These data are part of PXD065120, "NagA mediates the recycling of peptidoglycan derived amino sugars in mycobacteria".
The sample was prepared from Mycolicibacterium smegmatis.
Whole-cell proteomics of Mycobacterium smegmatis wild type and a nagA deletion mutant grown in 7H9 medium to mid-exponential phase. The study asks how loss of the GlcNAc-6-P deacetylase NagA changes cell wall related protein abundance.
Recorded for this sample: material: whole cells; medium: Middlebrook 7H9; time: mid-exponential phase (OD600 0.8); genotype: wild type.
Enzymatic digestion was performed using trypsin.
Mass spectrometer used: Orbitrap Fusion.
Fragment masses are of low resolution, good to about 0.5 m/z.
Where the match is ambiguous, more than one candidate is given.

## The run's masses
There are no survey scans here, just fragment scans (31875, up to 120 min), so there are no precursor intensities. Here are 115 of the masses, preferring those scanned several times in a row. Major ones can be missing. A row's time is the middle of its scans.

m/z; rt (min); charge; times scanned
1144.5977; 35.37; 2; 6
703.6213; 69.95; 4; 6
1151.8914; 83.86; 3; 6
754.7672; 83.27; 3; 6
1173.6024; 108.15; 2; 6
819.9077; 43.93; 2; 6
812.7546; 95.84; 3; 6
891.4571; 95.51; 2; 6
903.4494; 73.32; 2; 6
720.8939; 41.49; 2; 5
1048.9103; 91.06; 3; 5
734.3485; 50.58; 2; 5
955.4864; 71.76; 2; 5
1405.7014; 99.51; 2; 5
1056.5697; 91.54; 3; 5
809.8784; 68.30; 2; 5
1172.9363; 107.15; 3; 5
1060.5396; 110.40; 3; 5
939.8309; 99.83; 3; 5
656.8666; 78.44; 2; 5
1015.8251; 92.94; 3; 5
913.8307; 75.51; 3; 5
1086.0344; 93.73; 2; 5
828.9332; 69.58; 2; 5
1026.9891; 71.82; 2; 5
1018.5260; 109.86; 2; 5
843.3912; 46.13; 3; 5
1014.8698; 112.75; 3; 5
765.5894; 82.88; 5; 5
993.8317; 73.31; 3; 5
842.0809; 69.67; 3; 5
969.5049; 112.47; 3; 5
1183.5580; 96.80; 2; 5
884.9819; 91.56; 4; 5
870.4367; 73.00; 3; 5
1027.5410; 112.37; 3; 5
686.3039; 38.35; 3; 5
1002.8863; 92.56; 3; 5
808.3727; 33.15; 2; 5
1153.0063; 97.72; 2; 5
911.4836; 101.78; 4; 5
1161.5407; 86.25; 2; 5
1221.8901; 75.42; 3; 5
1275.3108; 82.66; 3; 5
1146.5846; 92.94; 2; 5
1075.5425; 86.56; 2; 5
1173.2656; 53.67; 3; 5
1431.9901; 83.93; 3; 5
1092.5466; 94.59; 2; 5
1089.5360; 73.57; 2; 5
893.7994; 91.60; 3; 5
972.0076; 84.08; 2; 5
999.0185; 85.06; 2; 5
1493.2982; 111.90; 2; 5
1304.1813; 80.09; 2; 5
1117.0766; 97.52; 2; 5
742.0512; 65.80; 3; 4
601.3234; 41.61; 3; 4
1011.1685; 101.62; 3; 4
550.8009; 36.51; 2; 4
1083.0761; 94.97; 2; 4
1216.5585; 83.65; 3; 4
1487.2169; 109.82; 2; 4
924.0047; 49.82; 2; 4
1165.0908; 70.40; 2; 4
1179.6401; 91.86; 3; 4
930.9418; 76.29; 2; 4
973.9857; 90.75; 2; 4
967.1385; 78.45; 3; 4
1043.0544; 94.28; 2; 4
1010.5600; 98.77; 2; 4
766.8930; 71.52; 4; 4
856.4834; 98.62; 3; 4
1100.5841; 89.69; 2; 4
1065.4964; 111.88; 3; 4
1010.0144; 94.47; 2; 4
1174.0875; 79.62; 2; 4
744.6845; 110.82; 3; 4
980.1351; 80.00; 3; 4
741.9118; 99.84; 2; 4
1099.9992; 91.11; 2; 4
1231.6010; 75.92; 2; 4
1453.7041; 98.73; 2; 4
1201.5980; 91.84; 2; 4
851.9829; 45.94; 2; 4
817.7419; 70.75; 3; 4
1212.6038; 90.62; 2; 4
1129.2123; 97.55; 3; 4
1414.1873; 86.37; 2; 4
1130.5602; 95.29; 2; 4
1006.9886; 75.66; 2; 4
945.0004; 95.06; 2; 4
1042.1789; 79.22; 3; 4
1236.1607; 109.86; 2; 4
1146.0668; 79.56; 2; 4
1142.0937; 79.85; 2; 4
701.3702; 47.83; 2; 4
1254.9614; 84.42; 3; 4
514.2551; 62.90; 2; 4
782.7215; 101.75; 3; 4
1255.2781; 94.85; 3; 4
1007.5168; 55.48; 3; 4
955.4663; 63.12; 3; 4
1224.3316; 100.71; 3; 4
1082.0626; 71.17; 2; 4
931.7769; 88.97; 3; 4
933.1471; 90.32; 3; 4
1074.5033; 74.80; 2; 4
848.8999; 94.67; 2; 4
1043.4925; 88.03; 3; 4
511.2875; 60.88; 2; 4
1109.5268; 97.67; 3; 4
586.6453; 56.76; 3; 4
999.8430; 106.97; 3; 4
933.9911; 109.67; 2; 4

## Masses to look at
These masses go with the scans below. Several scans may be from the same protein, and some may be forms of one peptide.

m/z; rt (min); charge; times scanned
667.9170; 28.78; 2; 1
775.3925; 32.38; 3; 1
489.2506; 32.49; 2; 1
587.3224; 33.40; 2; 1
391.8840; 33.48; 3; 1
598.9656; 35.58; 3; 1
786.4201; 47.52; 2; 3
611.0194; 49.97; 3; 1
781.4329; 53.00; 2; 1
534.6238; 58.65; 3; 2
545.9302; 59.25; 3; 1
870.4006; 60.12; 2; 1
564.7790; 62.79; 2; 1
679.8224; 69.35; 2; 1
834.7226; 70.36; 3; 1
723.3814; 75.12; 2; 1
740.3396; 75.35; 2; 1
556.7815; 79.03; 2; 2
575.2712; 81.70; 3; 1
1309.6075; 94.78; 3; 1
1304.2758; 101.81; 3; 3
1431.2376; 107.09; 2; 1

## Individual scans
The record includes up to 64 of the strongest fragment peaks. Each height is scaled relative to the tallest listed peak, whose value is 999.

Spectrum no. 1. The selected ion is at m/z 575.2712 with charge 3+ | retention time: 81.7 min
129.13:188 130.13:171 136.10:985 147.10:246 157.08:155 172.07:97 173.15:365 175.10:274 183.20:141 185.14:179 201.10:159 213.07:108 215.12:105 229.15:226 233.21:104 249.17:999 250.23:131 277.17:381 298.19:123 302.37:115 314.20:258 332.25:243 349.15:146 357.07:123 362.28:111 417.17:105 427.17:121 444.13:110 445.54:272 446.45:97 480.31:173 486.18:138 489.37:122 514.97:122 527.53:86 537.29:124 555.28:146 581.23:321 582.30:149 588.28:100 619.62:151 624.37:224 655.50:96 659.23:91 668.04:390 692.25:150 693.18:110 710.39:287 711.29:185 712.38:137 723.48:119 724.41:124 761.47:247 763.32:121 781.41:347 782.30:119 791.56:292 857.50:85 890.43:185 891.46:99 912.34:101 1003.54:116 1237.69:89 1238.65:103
Ions assigned:
175.10	y1 or y3 2+
314.20	b3
332.25	y3-NH3
349.15	y3
362.28	b8-H2O 2+
480.31	y4
537.29	b6-H2O
555.28	b6
581.23	y5
582.30	y5 M+1
710.39	y6
763.32	y15 2+ or y7-H2O
781.41	y7
782.30	y7 M+1
912.34	y8
Best hit: TPDIGAVSAMAETMSSR - 99%

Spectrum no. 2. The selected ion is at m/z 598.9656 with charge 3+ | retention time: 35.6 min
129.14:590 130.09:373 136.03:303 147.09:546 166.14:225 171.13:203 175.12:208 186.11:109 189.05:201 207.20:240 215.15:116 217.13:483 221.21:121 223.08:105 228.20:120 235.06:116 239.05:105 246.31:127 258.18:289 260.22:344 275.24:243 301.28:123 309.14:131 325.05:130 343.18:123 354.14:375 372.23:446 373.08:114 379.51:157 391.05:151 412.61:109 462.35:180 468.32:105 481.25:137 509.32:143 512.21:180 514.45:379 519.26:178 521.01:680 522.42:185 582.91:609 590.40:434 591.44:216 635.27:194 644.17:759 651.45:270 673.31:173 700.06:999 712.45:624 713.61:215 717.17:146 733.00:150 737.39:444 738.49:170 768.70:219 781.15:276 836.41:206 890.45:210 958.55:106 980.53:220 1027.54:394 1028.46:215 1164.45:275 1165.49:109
Ions assigned:
129.14	y1-H2O
136.03	Y immonium
147.09	y1
207.20	a2
217.13	b2-H2O
235.06	b2
260.22	y2
354.14	b3-H2O
372.23	b3
373.08	b3 M+1
391.05	b9 3+
481.25	a4
509.32	b4 or y4-NH3
512.21	b8 2+
521.01	y12 3+
522.42	y8 2+
644.17	y10 2+
700.06	b11 2+
712.45	y11 2+
768.70	b12 2+
781.15	y12 2+
Best hit: AYHHWGDRFVEHLK - 99%

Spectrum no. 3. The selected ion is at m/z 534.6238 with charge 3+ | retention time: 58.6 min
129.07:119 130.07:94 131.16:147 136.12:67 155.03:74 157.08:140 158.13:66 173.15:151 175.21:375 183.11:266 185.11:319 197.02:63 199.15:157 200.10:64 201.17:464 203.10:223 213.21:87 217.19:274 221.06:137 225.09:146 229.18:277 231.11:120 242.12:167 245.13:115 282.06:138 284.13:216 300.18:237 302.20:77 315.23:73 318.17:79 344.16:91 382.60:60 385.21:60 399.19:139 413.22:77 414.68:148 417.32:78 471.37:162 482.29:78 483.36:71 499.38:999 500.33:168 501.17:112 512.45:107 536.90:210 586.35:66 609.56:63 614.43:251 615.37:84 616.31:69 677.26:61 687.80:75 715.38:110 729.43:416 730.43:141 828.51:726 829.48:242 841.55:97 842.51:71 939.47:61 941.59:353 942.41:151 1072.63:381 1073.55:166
Ions assigned:
175.21	y1
201.17	a2
229.18	b2
302.20	a3
413.22	b4-H2O
414.68	y7 2+
471.37	y8 2+
482.29	y4-NH3
499.38	y4
500.33	y4 M+1
536.90	y9 2+
586.35	y10 2+
614.43	y5
615.37	y5 M+1
729.43	y6
730.43	y6 M+1
828.51	y7
829.48	y7 M+1
941.59	y8
942.41	y8 M+1
1072.63	y9
1073.55	y9 M+1
Best hit: LDTTVMLVDDPVKR - 99%

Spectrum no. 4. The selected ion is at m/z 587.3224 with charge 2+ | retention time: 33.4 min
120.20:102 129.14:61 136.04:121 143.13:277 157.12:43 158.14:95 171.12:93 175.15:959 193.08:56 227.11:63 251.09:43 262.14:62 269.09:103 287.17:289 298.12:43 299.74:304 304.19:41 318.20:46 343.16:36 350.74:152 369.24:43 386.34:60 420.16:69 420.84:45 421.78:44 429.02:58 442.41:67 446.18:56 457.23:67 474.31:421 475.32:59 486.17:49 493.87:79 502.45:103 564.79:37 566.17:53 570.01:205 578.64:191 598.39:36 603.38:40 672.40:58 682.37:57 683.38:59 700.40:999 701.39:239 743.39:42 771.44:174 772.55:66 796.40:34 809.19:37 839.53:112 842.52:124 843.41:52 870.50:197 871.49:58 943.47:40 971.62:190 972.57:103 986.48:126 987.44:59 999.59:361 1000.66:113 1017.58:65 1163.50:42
Ions assigned:
120.20	F immonium
143.13	a2
157.12	y1-H2O
158.14	y1-NH3
171.12	b2
175.15	y1
287.17	y2-NH3
304.19	y2
318.20	b3
350.74	y6 2+ or b6 2+
474.31	y4 or b4
502.45	y8 2+
578.64	p-H2O 2+
603.38	y5
672.40	a6
700.40	y6
701.39	y6 M+1
771.44	b7
772.55	b7 M+1
839.53	y7-NH3
842.52	a8
870.50	b8
871.49	b8 M+1
986.48	y8-NH3
987.44	y8-NH3 M+1
999.59	b9
1000.66	b9 M+1
Best hit: GLFRPEAVER - 99%

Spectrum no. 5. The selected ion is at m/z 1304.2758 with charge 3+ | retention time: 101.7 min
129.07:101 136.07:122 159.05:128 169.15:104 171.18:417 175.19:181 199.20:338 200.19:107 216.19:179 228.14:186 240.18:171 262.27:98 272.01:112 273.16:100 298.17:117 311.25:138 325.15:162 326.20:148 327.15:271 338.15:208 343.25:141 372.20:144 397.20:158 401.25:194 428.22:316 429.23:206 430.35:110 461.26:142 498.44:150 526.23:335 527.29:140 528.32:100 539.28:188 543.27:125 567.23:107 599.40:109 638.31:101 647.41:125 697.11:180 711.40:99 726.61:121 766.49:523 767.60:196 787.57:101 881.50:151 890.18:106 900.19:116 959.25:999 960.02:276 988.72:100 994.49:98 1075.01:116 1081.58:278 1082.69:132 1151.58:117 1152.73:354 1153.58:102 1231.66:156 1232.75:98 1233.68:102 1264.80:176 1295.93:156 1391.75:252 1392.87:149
Ions assigned:
136.07	Y immonium
159.05	W immonium
171.18	a2
175.19	y1
199.20	b2
327.15	b3
338.15	y2
539.28	y4
599.40	b6
638.31	y5
766.49	y7
767.60	y7 M+1
881.50	y8
959.25	y19 2+
994.49	y9
1081.58	y10
1082.69	y10 M+1
1151.58	b21-H2O 2+
1152.73	y11
1153.58	y11 M+1
1391.75	y14
1392.87	y14 M+1
Best hit: VVQSGQGADEVFAGYHWYPPMAEPAAASLDGAVNSYR - 90%

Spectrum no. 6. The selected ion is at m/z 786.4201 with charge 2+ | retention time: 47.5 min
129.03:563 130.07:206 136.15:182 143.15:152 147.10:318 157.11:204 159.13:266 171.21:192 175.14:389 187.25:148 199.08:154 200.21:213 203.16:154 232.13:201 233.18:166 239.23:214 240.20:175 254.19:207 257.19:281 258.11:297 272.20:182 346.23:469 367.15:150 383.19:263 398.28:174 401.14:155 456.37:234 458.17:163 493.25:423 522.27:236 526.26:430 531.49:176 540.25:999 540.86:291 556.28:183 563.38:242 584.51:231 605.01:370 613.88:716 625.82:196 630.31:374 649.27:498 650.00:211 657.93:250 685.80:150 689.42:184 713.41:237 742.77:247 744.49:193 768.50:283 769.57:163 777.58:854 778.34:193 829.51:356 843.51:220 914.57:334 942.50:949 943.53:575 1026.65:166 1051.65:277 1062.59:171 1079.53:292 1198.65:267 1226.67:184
Ions assigned:
129.03	a1 or y1-H2O
147.10	y1
254.19	b2
257.19	y2-H2O
258.11	y2-NH3
346.23	y3
383.19	b3
493.25	y4
540.25	b9 2+
613.88	b10 2+
630.31	y5
649.27	b11 2+
777.58	p-H2O 2+
829.51	b7
942.50	b8
943.53	b8 M+1
1062.59	b9-NH3
1079.53	b9
1198.65	a10
1226.67	b10
Best hit: RPELFEGIHFAQK - 99%

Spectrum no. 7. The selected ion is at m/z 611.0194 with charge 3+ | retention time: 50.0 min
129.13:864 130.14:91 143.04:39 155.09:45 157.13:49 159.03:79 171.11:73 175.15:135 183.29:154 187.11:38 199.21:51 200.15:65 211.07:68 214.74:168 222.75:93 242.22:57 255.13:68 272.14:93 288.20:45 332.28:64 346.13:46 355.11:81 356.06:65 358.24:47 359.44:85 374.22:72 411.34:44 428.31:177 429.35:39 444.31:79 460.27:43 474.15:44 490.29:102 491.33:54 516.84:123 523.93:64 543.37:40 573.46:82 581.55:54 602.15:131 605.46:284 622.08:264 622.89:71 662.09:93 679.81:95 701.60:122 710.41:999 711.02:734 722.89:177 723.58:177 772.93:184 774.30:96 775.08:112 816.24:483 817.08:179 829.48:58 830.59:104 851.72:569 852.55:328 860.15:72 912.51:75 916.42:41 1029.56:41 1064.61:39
Ions assigned:
143.04	a2
157.13	y1-H2O
171.11	b2
175.15	y1
222.75	y3 2+
255.13	b5 2+
288.20	y2
359.44	y6 2+
444.31	y3
516.84	y13 3+
523.93	y9 2+
573.46	y15 3+
662.09	y11 2+
701.60	y12-H2O 2+
710.41	y12 2+
772.93	b14 2+
774.30	y13 2+
1029.56	y9-NH3
Best hit: LGIKPLYLSETGDRIR - 99%

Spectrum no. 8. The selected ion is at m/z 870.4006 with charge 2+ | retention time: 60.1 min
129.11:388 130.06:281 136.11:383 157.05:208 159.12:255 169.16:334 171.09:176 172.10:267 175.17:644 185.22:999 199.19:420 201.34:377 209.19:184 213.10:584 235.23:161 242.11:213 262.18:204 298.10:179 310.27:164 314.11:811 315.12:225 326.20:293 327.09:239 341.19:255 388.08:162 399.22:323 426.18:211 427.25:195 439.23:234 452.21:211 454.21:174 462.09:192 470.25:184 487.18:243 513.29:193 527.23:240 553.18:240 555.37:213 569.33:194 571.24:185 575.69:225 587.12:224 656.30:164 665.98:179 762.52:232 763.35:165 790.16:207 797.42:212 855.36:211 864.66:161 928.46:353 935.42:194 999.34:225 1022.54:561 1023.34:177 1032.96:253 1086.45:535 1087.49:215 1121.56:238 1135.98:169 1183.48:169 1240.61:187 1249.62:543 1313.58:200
Relative to scan 1, the neutral mass is about 15.99 Da heavier. The peaks in common include that scan's b3 and b6. Moved by the same mass: that scan's y7 to 797.42, y8 to 928.46.
Ions assigned:
157.05	y1-H2O
171.09	a2
175.17	y1
199.19	b2
262.18	y2
314.11	b3
399.22	a4
427.25	b4
527.23	a6
555.37	b6
797.42	y7
928.46	y8
999.34	y9
1086.45	y10
1087.49	y10 M+1
1313.58	y13
Best hit: TPDIGAVSAMAETM[+15.9949]SSR - 90%; or TPDIGAVSAM[+15.9949]AETMSSR - 10%
The peaks do not settle the modification site.

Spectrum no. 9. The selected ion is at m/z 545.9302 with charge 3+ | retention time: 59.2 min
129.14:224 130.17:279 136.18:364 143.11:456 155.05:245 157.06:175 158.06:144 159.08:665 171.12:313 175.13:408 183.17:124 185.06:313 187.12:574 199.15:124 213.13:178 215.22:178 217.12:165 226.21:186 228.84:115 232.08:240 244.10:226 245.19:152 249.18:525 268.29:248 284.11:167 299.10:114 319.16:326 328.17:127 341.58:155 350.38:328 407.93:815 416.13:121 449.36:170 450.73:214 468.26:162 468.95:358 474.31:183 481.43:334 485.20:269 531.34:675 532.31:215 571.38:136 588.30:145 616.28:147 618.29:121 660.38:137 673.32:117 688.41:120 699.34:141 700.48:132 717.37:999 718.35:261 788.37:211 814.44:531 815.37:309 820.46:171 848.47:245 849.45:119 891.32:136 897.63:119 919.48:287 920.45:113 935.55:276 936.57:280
Ions assigned:
159.08	W immonium
175.13	y1
232.08	y2
468.26	b4-NH3
474.31	y4
485.20	b4
531.34	y5
532.31	y5 M+1
588.30	a5
616.28	b5
699.34	b6-H2O or y6-H2O
717.37	y6 or b6
788.37	y7
848.47	b7
849.45	b7 M+1
919.48	y8 or b8
Best hit: RVDNMTMAWGLEGR - 99%

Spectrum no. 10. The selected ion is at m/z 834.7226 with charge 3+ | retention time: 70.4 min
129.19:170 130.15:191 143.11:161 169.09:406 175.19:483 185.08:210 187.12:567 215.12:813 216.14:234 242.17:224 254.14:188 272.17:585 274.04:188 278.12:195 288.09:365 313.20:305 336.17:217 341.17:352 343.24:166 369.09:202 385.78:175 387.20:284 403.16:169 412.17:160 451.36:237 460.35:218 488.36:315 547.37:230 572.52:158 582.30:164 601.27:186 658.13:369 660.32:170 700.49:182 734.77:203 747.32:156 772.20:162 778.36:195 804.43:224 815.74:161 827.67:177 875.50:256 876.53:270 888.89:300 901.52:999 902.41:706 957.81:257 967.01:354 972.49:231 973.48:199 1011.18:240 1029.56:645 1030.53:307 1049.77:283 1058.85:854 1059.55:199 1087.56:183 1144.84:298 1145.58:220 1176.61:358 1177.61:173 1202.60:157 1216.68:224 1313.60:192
Ions assigned:
175.19	y1
187.12	a2
215.12	b2
254.14	b3-H2O
272.17	b3
369.09	b4-H2O
387.20	b4
451.36	y9 2+
547.37	y5
747.32	y7
804.43	y8
888.89	y17 2+
901.52	y9
902.41	y9 M+1
972.49	y10
1029.56	y11
1030.53	y11 M+1
1058.85	y21 2+
1144.84	y23 2+
1176.61	y12
1177.61	y12 M+1
1313.60	y13
Best hit: VDGDPSGVFVTDHFGAPGAETGVDR - 99%

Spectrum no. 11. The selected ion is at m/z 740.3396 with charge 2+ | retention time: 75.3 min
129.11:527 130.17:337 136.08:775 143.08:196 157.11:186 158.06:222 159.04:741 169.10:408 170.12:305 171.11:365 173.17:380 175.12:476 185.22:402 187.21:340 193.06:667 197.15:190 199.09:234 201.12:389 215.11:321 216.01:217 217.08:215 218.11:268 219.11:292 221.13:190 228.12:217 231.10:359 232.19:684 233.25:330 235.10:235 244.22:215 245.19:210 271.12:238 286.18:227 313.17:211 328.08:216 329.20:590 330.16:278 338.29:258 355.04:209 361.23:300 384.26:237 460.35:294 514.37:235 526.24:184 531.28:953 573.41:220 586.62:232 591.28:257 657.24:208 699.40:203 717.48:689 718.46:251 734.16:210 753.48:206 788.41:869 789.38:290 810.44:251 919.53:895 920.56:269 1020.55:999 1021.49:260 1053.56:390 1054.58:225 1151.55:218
Compared with scan 9, the neutral mass is about 156.10 Da lighter. Recurring here: that scan's y1, y2, y5 and y7. Moved by the same mass: scan 9's b4 to 329.20 (b3 here).
Ions assigned:
157.11	y1-H2O
158.06	y1-NH3
159.04	W immonium
175.12	y1
187.21	a2
197.15	b2-H2O
215.11	b2
232.19	y2
329.20	b3
361.23	y3
460.35	b4 or y8 2+
514.37	y5-NH3
531.28	y5
699.40	y6-H2O
717.48	y6
718.46	y6 M+1
788.41	y7
789.38	y7 M+1
919.53	y8
920.56	y8 M+1
1020.55	y9
1021.49	y9 M+1
1151.55	y10
Best hit: VDNMTMAWGLEGR - 99%

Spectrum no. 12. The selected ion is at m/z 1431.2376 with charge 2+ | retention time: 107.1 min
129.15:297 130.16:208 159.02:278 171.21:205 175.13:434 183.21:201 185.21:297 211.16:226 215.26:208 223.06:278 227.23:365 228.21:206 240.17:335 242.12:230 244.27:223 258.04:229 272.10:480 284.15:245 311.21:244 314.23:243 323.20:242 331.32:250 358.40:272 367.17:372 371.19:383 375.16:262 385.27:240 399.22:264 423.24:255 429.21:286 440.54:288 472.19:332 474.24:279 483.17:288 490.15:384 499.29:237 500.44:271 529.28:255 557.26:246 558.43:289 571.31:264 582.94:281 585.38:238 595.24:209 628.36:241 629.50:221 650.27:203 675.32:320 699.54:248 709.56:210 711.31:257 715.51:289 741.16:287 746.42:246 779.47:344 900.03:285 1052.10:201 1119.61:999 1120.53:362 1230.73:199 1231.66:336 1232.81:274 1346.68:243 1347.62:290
Ions assigned:
171.21	b2
175.13	y1
244.27	a3
272.10	b3
367.17	b4-H2O
385.27	b4
472.19	y4-H2O
490.15	y4
741.16	b8
779.47	y7
1119.61	y11
1120.53	y11 M+1
1346.68	y13
Best hit: GLTLASPTDANEVFVNLPAATFAAVSER - 90%

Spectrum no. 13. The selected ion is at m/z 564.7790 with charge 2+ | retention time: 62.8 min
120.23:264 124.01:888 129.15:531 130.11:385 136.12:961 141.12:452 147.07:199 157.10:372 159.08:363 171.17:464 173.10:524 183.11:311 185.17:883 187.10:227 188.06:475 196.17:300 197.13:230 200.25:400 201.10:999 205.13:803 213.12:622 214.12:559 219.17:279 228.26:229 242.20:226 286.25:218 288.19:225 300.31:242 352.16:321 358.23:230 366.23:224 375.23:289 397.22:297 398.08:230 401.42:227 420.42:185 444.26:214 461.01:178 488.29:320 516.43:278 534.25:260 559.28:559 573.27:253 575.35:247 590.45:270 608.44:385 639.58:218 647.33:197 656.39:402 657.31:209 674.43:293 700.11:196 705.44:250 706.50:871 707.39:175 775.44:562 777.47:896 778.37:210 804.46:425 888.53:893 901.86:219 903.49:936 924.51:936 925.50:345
Ions assigned:
120.23	F immonium
187.10	b2-H2O
205.13	b2
352.16	b3
358.23	y3-NH3
375.23	y3
488.29	y4
559.28	y5
706.50	y6
707.39	y6 M+1
777.47	y7
778.37	y7 M+1
924.51	y8
925.50	y8 M+1
Best hit: GM[+15.9949]FAFAIAER - 99%

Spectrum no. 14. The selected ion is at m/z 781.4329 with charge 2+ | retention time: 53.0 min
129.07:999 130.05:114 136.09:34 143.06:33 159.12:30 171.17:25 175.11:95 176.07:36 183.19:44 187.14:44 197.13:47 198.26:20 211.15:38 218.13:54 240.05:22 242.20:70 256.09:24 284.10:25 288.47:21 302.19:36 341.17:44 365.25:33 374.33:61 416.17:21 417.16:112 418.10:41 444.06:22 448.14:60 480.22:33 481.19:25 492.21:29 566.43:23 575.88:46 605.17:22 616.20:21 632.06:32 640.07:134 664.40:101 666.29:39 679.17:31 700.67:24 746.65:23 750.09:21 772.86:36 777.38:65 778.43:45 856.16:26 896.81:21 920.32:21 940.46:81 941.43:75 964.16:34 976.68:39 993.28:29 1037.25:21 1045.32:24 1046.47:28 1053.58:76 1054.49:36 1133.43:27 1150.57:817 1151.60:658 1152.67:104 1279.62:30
Compared with scan 7, the neutral mass is about 269.19 Da lighter. Shared peaks include that scan's b2 and y1. Moved by the same mass, divided by the ion's charge: scan 7's y12 2+ to 575.88 (y10 2+ here), y13 2+ to 640.07 (y11 2+ here).
Ions assigned:
136.09	Y immonium
143.06	a2
171.17	b2
175.11	y1
284.10	b3
448.14	y4
575.88	y10 2+
640.07	y11 2+
664.40	y6
777.38	y7
940.46	y8
1053.58	y9
1054.49	y9 M+1
1150.57	y10
1151.60	y10 M+1
Best hit: LGIKPLYLSETGDR - 99%

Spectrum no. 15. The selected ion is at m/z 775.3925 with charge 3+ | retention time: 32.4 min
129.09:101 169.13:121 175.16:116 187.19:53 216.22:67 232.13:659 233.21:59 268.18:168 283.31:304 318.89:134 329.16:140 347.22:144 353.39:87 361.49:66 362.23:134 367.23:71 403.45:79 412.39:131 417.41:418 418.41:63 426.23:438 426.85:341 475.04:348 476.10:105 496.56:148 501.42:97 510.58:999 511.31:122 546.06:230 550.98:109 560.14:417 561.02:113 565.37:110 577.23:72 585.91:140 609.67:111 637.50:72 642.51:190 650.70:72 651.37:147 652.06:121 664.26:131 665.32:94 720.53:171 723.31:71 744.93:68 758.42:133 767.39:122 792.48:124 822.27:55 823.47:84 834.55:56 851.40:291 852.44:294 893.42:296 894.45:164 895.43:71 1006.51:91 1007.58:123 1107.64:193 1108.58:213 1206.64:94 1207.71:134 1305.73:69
Ions assigned:
129.09	a1
175.16	y1
232.13	y2
283.31	b5 2+
318.89	b6 2+
329.16	b3
347.22	y3
362.23	b7 2+
417.41	b8-H2O 2+
426.23	b8 2+
475.04	b9 2+
510.58	b10 2+
550.98	b11-H2O 2+
560.14	b11 2+
565.37	b5
577.23	y5
609.67	b12 2+
664.26	y6
723.31	b7
767.39	b15 2+
792.48	y7 or y15-H2O 2+
823.47	a8
851.40	b8
893.42	y8
894.45	y8 M+1
1006.51	y9
1107.64	y10
1206.64	y11
1305.73	y12
Best hit: RGDVHASQPAVVTITQSTEN[+0.9840]GR - 98%

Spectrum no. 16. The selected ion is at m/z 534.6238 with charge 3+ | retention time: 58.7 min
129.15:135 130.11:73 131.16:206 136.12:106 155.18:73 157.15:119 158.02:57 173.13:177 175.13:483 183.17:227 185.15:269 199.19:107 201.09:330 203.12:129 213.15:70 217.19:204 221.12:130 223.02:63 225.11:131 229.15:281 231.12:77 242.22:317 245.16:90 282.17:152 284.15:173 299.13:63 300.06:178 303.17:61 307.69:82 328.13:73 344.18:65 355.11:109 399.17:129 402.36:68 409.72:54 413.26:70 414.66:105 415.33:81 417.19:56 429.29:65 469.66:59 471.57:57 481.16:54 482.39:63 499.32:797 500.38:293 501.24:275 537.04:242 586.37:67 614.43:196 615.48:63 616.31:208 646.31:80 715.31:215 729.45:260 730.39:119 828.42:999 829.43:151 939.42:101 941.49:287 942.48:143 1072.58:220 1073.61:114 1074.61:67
The same precursor as scan 3 and at about the same time. The peaks in common include that scan's y6, y7, y7 2+, y8, y8 2+, y9, y9 2+ and y10 2+.
Ions assigned:
157.15	y1-H2O
175.13	y1
201.09	a2
229.15	b2
303.17	y2
307.69	y5 2+
402.36	y3
413.26	b4-H2O
414.66	y7 2+
471.57	y8 2+
482.39	y4-NH3
499.32	y4
500.38	y4 M+1
537.04	y9 2+
586.37	y10 2+
614.43	y5
615.48	y5 M+1
729.45	y6
730.39	y6 M+1
828.42	y7
829.43	y7 M+1
941.49	y8
942.48	y8 M+1
1072.58	y9
1073.61	y9 M+1
Best hit: LDTTVMLVDDPVKR - 99%

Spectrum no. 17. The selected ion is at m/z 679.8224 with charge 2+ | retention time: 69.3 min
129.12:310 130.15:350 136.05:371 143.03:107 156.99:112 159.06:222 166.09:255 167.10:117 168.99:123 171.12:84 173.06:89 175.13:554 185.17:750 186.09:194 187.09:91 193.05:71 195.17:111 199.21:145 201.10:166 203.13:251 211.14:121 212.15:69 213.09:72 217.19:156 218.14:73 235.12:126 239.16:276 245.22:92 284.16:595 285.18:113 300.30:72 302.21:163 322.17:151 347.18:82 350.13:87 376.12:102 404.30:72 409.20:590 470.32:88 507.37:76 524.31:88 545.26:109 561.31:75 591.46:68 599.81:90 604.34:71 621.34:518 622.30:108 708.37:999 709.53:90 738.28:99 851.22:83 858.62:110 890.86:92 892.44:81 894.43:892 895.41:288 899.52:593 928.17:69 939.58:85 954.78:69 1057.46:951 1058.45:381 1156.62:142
Ions assigned:
136.05	Y immonium
159.06	W immonium
175.13	y1 or a2
185.17	b2-H2O
203.13	b2
245.22	y2-NH3
284.16	b3-H2O
302.21	b3
409.20	y3
507.37	y4-NH3
524.31	y4
604.34	y5-NH3
621.34	y5
622.30	y5 M+1
708.37	y6
709.53	y6 M+1
738.28	b6
894.43	y7
895.41	y7 M+1
1057.46	y8
1058.45	y8 M+1
1156.62	y9
Best hit: TTVYWSPDFSR - 99%

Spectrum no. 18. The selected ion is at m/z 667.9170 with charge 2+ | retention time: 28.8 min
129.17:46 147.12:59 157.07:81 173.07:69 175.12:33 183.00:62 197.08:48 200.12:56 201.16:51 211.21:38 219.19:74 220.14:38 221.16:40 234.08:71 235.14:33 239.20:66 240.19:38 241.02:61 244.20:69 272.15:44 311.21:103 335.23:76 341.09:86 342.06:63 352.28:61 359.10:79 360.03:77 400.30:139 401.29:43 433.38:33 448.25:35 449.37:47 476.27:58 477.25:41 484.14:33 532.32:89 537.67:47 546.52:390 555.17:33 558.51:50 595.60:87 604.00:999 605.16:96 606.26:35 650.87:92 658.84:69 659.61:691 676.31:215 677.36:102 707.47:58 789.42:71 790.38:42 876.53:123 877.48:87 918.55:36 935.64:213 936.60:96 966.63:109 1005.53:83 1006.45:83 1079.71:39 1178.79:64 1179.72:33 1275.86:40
Ions assigned:
147.12	y1
239.20	b2-NH3
244.20	y2
341.09	a3
352.28	b3-NH3
400.30	y3
401.29	y3 M+1
448.25	b4-H2O
449.37	b4-NH3
546.52	b10 2+
707.47	b7
918.55	b9-NH3
935.64	b9
936.60	b9 M+1
966.63	y9
1079.71	y10
1178.79	y11
1179.72	y11 M+1
Best hit: RVIPAAVIDRPK - 99%

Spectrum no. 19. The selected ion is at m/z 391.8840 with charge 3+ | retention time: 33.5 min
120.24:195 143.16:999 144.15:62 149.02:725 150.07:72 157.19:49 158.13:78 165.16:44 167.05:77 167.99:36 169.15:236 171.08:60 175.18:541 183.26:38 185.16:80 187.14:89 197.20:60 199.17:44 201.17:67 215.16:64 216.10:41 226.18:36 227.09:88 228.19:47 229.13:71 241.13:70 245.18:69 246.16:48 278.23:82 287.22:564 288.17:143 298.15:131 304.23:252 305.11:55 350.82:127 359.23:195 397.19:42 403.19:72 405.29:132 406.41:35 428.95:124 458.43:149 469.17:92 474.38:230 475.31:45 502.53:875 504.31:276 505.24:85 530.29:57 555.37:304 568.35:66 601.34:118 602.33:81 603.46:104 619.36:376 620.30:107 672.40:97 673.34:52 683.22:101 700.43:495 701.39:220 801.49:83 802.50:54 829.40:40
Same neutral mass as scan 4, in a different charge state and at about the same time. Shared peaks include that scan's b2, y1, y2, y5 and y8 2+.
Ions assigned:
120.24	F immonium
143.16	a2
157.19	y1-H2O
158.13	y1-NH3
171.08	b2
175.18	y1
287.22	y2-NH3
304.23	y2
350.82	y6 2+ or b6 2+
403.19	y3
428.95	y7 2+
474.38	y4 or b4
502.53	y8 2+
603.46	y5
700.43	y6 or b6
Best hit: GLFRPEAVER - 99%

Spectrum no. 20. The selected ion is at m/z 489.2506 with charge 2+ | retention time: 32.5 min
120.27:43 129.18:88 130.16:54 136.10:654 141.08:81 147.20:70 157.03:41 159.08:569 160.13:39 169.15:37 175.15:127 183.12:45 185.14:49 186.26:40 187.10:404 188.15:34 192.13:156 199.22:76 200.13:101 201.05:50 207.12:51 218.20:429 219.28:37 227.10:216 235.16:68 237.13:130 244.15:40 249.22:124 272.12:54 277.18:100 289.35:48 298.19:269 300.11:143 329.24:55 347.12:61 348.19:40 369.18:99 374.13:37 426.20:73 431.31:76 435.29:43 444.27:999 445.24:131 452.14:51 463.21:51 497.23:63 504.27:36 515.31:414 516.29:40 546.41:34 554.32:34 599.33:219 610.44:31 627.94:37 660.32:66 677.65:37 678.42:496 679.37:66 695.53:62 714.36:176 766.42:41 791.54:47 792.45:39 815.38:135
Ions assigned:
129.18	y1-H2O
136.10	Y immonium
147.20	y1
159.08	a2
169.15	b2-H2O
187.10	b2
200.13	y2-H2O
218.20	y2
249.22	y5-H2O 2+
272.12	a3
300.11	b3
329.24	y3-H2O
347.12	y3
426.20	y4-H2O
435.29	a4
444.27	y4
463.21	b4
497.23	y5-H2O
515.31	y5
660.32	y6-H2O
678.42	y6
679.37	y6 M+1
791.54	y7
Best hit: DALYAPEAK - 99%

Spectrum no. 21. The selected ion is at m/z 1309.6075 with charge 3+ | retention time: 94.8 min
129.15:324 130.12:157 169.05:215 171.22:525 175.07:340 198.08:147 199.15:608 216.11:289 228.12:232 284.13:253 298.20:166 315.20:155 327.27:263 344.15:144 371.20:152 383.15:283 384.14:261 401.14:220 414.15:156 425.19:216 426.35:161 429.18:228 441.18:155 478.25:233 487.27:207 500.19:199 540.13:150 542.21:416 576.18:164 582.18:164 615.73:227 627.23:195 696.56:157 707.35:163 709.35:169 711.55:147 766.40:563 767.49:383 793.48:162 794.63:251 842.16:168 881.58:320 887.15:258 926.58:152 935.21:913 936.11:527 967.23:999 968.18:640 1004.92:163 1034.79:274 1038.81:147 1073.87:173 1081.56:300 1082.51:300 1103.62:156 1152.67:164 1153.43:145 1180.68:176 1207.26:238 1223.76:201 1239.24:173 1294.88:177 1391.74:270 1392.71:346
Against scan 5, the neutral mass is about 16.00 Da heavier. The peaks in common include that scan's b2, b3, y1, y7, y8, y10, y11 and y14. Shifted by that mass, divided by the ion's charge: scan 5's y19 2+ to 967.23.
Ions assigned:
171.22	a2
175.07	y1
199.15	b2
327.27	b3
414.15	b4
425.19	y3
696.56	y14 2+
709.35	y6
766.40	y7
881.58	y8
967.23	y19 2+
1081.56	y10
1152.67	y11
1223.76	y12
1391.74	y14
Best hit: VVQSGQGADEVFAGYHWYPPM[+15.9949]AEPAAASLDGAVNSYR - 90%

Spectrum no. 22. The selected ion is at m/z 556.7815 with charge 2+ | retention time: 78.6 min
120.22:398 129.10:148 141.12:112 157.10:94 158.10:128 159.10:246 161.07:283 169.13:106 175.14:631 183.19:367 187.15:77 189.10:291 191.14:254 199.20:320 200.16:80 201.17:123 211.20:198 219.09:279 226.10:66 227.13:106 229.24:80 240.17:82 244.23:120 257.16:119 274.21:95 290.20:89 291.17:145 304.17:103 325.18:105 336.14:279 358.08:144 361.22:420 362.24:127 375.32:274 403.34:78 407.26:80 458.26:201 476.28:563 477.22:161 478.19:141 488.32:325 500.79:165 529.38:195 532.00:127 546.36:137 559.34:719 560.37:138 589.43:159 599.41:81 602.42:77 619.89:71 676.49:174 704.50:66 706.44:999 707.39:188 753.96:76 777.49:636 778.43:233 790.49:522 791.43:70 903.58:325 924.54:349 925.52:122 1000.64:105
Against scan 13, this peptide measures about 15.99 Da lighter. The peaks in common include that scan's y3, y4, y5, y6, y7 and y8. Shifted by that mass: that scan's b2 to 189.10, b3 to 336.14.
Ions assigned:
120.22	F immonium
157.10	y1-H2O
158.10	y1-NH3
161.07	a2
175.14	y1
189.10	b2
304.17	y2
336.14	b3
375.32	y3
407.26	b4
488.32	y4
559.34	y5
560.37	y5 M+1
706.44	y6
707.39	y6 M+1
777.49	y7
778.43	y7 M+1
924.54	y8
925.52	y8 M+1
Best hit: GMFAFAIAER - 99%

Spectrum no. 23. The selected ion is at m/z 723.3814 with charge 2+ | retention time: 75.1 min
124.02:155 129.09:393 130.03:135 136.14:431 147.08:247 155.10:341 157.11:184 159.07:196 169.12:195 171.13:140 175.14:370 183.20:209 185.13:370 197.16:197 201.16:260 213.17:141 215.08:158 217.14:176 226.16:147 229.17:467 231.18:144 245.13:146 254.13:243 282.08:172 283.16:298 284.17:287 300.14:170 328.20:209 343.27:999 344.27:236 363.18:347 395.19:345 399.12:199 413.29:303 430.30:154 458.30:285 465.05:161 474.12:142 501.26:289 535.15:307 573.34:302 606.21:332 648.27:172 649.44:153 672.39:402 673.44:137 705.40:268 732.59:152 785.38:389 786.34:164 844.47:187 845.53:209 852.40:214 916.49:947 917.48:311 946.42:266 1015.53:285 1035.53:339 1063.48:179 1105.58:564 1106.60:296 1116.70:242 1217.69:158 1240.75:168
Against scan 3, this peptide measures about 156.10 Da lighter. Shared peaks include scan 3's b2. Shifted by that mass: scan 3's y4 to 343.27 (y3 here), y5 to 458.30 (y4 here), y6 to 573.34 (y5 here), y7 to 672.39 (y6 here), y8 to 785.38 (y7 here).
Ions assigned:
129.09	y1-H2O
147.08	y1
201.16	a2
229.17	b2
343.27	y3
413.29	b4-H2O
458.30	y4
573.34	y5
672.39	y6
673.44	y6 M+1
785.38	y7
786.34	y7 M+1
845.53	a8
916.49	y8
917.48	y8 M+1
1015.53	y9
1116.70	y10
1217.69	y11
Best hit: LDTTVMLVDDPVK - 99%

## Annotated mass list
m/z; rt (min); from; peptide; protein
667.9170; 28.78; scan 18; RVIPAAVIDRPK; asparagine synthase (glutamine-hydrolyzing) (I7FBU9)
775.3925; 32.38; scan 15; RGDVHASQPAVVTITQSTEN[+0.9840]GR; L-threonine aldolase (I7GDH3)
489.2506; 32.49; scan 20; DALYAPEAK; asparagine synthase (glutamine-hydrolyzing) (I7FBU9)
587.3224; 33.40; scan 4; GLFRPEAVER; asparagine synthase (glutamine-hydrolyzing) (I7FBU9)
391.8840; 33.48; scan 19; GLFRPEAVER; asparagine synthase (glutamine-hydrolyzing) (I7FBU9)
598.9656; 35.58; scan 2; AYHHWGDRFVEHLK; asparagine synthase (glutamine-hydrolyzing) (I7FBU9)
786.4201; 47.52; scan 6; RPELFEGIHFAQK; L-threonine aldolase (I7GDH3)
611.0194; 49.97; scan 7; LGIKPLYLSETGDRIR; asparagine synthase (glutamine-hydrolyzing) (I7FBU9)
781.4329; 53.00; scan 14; LGIKPLYLSETGDR; asparagine synthase (glutamine-hydrolyzing) (I7FBU9)
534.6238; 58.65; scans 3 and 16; LDTTVMLVDDPVKR; asparagine synthase (glutamine-hydrolyzing) (I7FBU9)
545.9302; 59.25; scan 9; RVDNMTMAWGLEGR; asparagine synthase (glutamine-hydrolyzing) (I7FBU9)
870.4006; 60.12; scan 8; TPDIGAVSAMAETM[+15.9949]SSR (site uncertain); asparagine synthase (glutamine-hydrolyzing) (I7FBU9)
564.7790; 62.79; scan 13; GM[+15.9949]FAFAIAER; asparagine synthase (glutamine-hydrolyzing) (I7FBU9)
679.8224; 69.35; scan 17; TTVYWSPDFSR; asparagine synthase (glutamine-hydrolyzing) (I7FBU9)
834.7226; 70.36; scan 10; VDGDPSGVFVTDHFGAPGAETGVDR; asparagine synthase (glutamine-hydrolyzing) (I7FBU9)
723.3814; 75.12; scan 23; LDTTVMLVDDPVK; asparagine synthase (glutamine-hydrolyzing) (I7FBU9)
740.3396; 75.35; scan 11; VDNMTMAWGLEGR; asparagine synthase (glutamine-hydrolyzing) (I7FBU9)
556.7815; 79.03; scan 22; GMFAFAIAER; asparagine synthase (glutamine-hydrolyzing) (I7FBU9)
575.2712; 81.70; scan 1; TPDIGAVSAMAETMSSR; asparagine synthase (glutamine-hydrolyzing) (I7FBU9)
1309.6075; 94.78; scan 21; VVQSGQGADEVFAGYHWYPPM[+15.9949]AEPAAASLDGAVNSYR; asparagine synthase (glutamine-hydrolyzing) (I7FBU9)
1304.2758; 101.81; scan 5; VVQSGQGADEVFAGYHWYPPMAEPAAASLDGAVNSYR; asparagine synthase (glutamine-hydrolyzing) (I7FBU9)
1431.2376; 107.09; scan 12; GLTLASPTDANEVFVNLPAATFAAVSER; L-threonine aldolase (I7GDH3)

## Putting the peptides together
- Scans 1, 2, 3, 4, 5, 7, 8, 9, 10, 11, 13, 14, 16, 17, 18, 19, 20, 21, 22 and 23: 15 peptides of asparagine synthase (glutamine-hydrolyzing) (MSMEI_2532, I7FBU9). These scans cover residues 14-30, 107-130, 142-157, 219-229, 366-402, 423-447, 451-477, 512-523, 544-552 and 555-564 of its 601 residues.
- Scans 6, 12 and 15: 3 peptides of L-threonine aldolase (MSMEI_4344, I7GDH3). These scans cover residues 130-151, 219-231 and 278-305 of its 341 residues.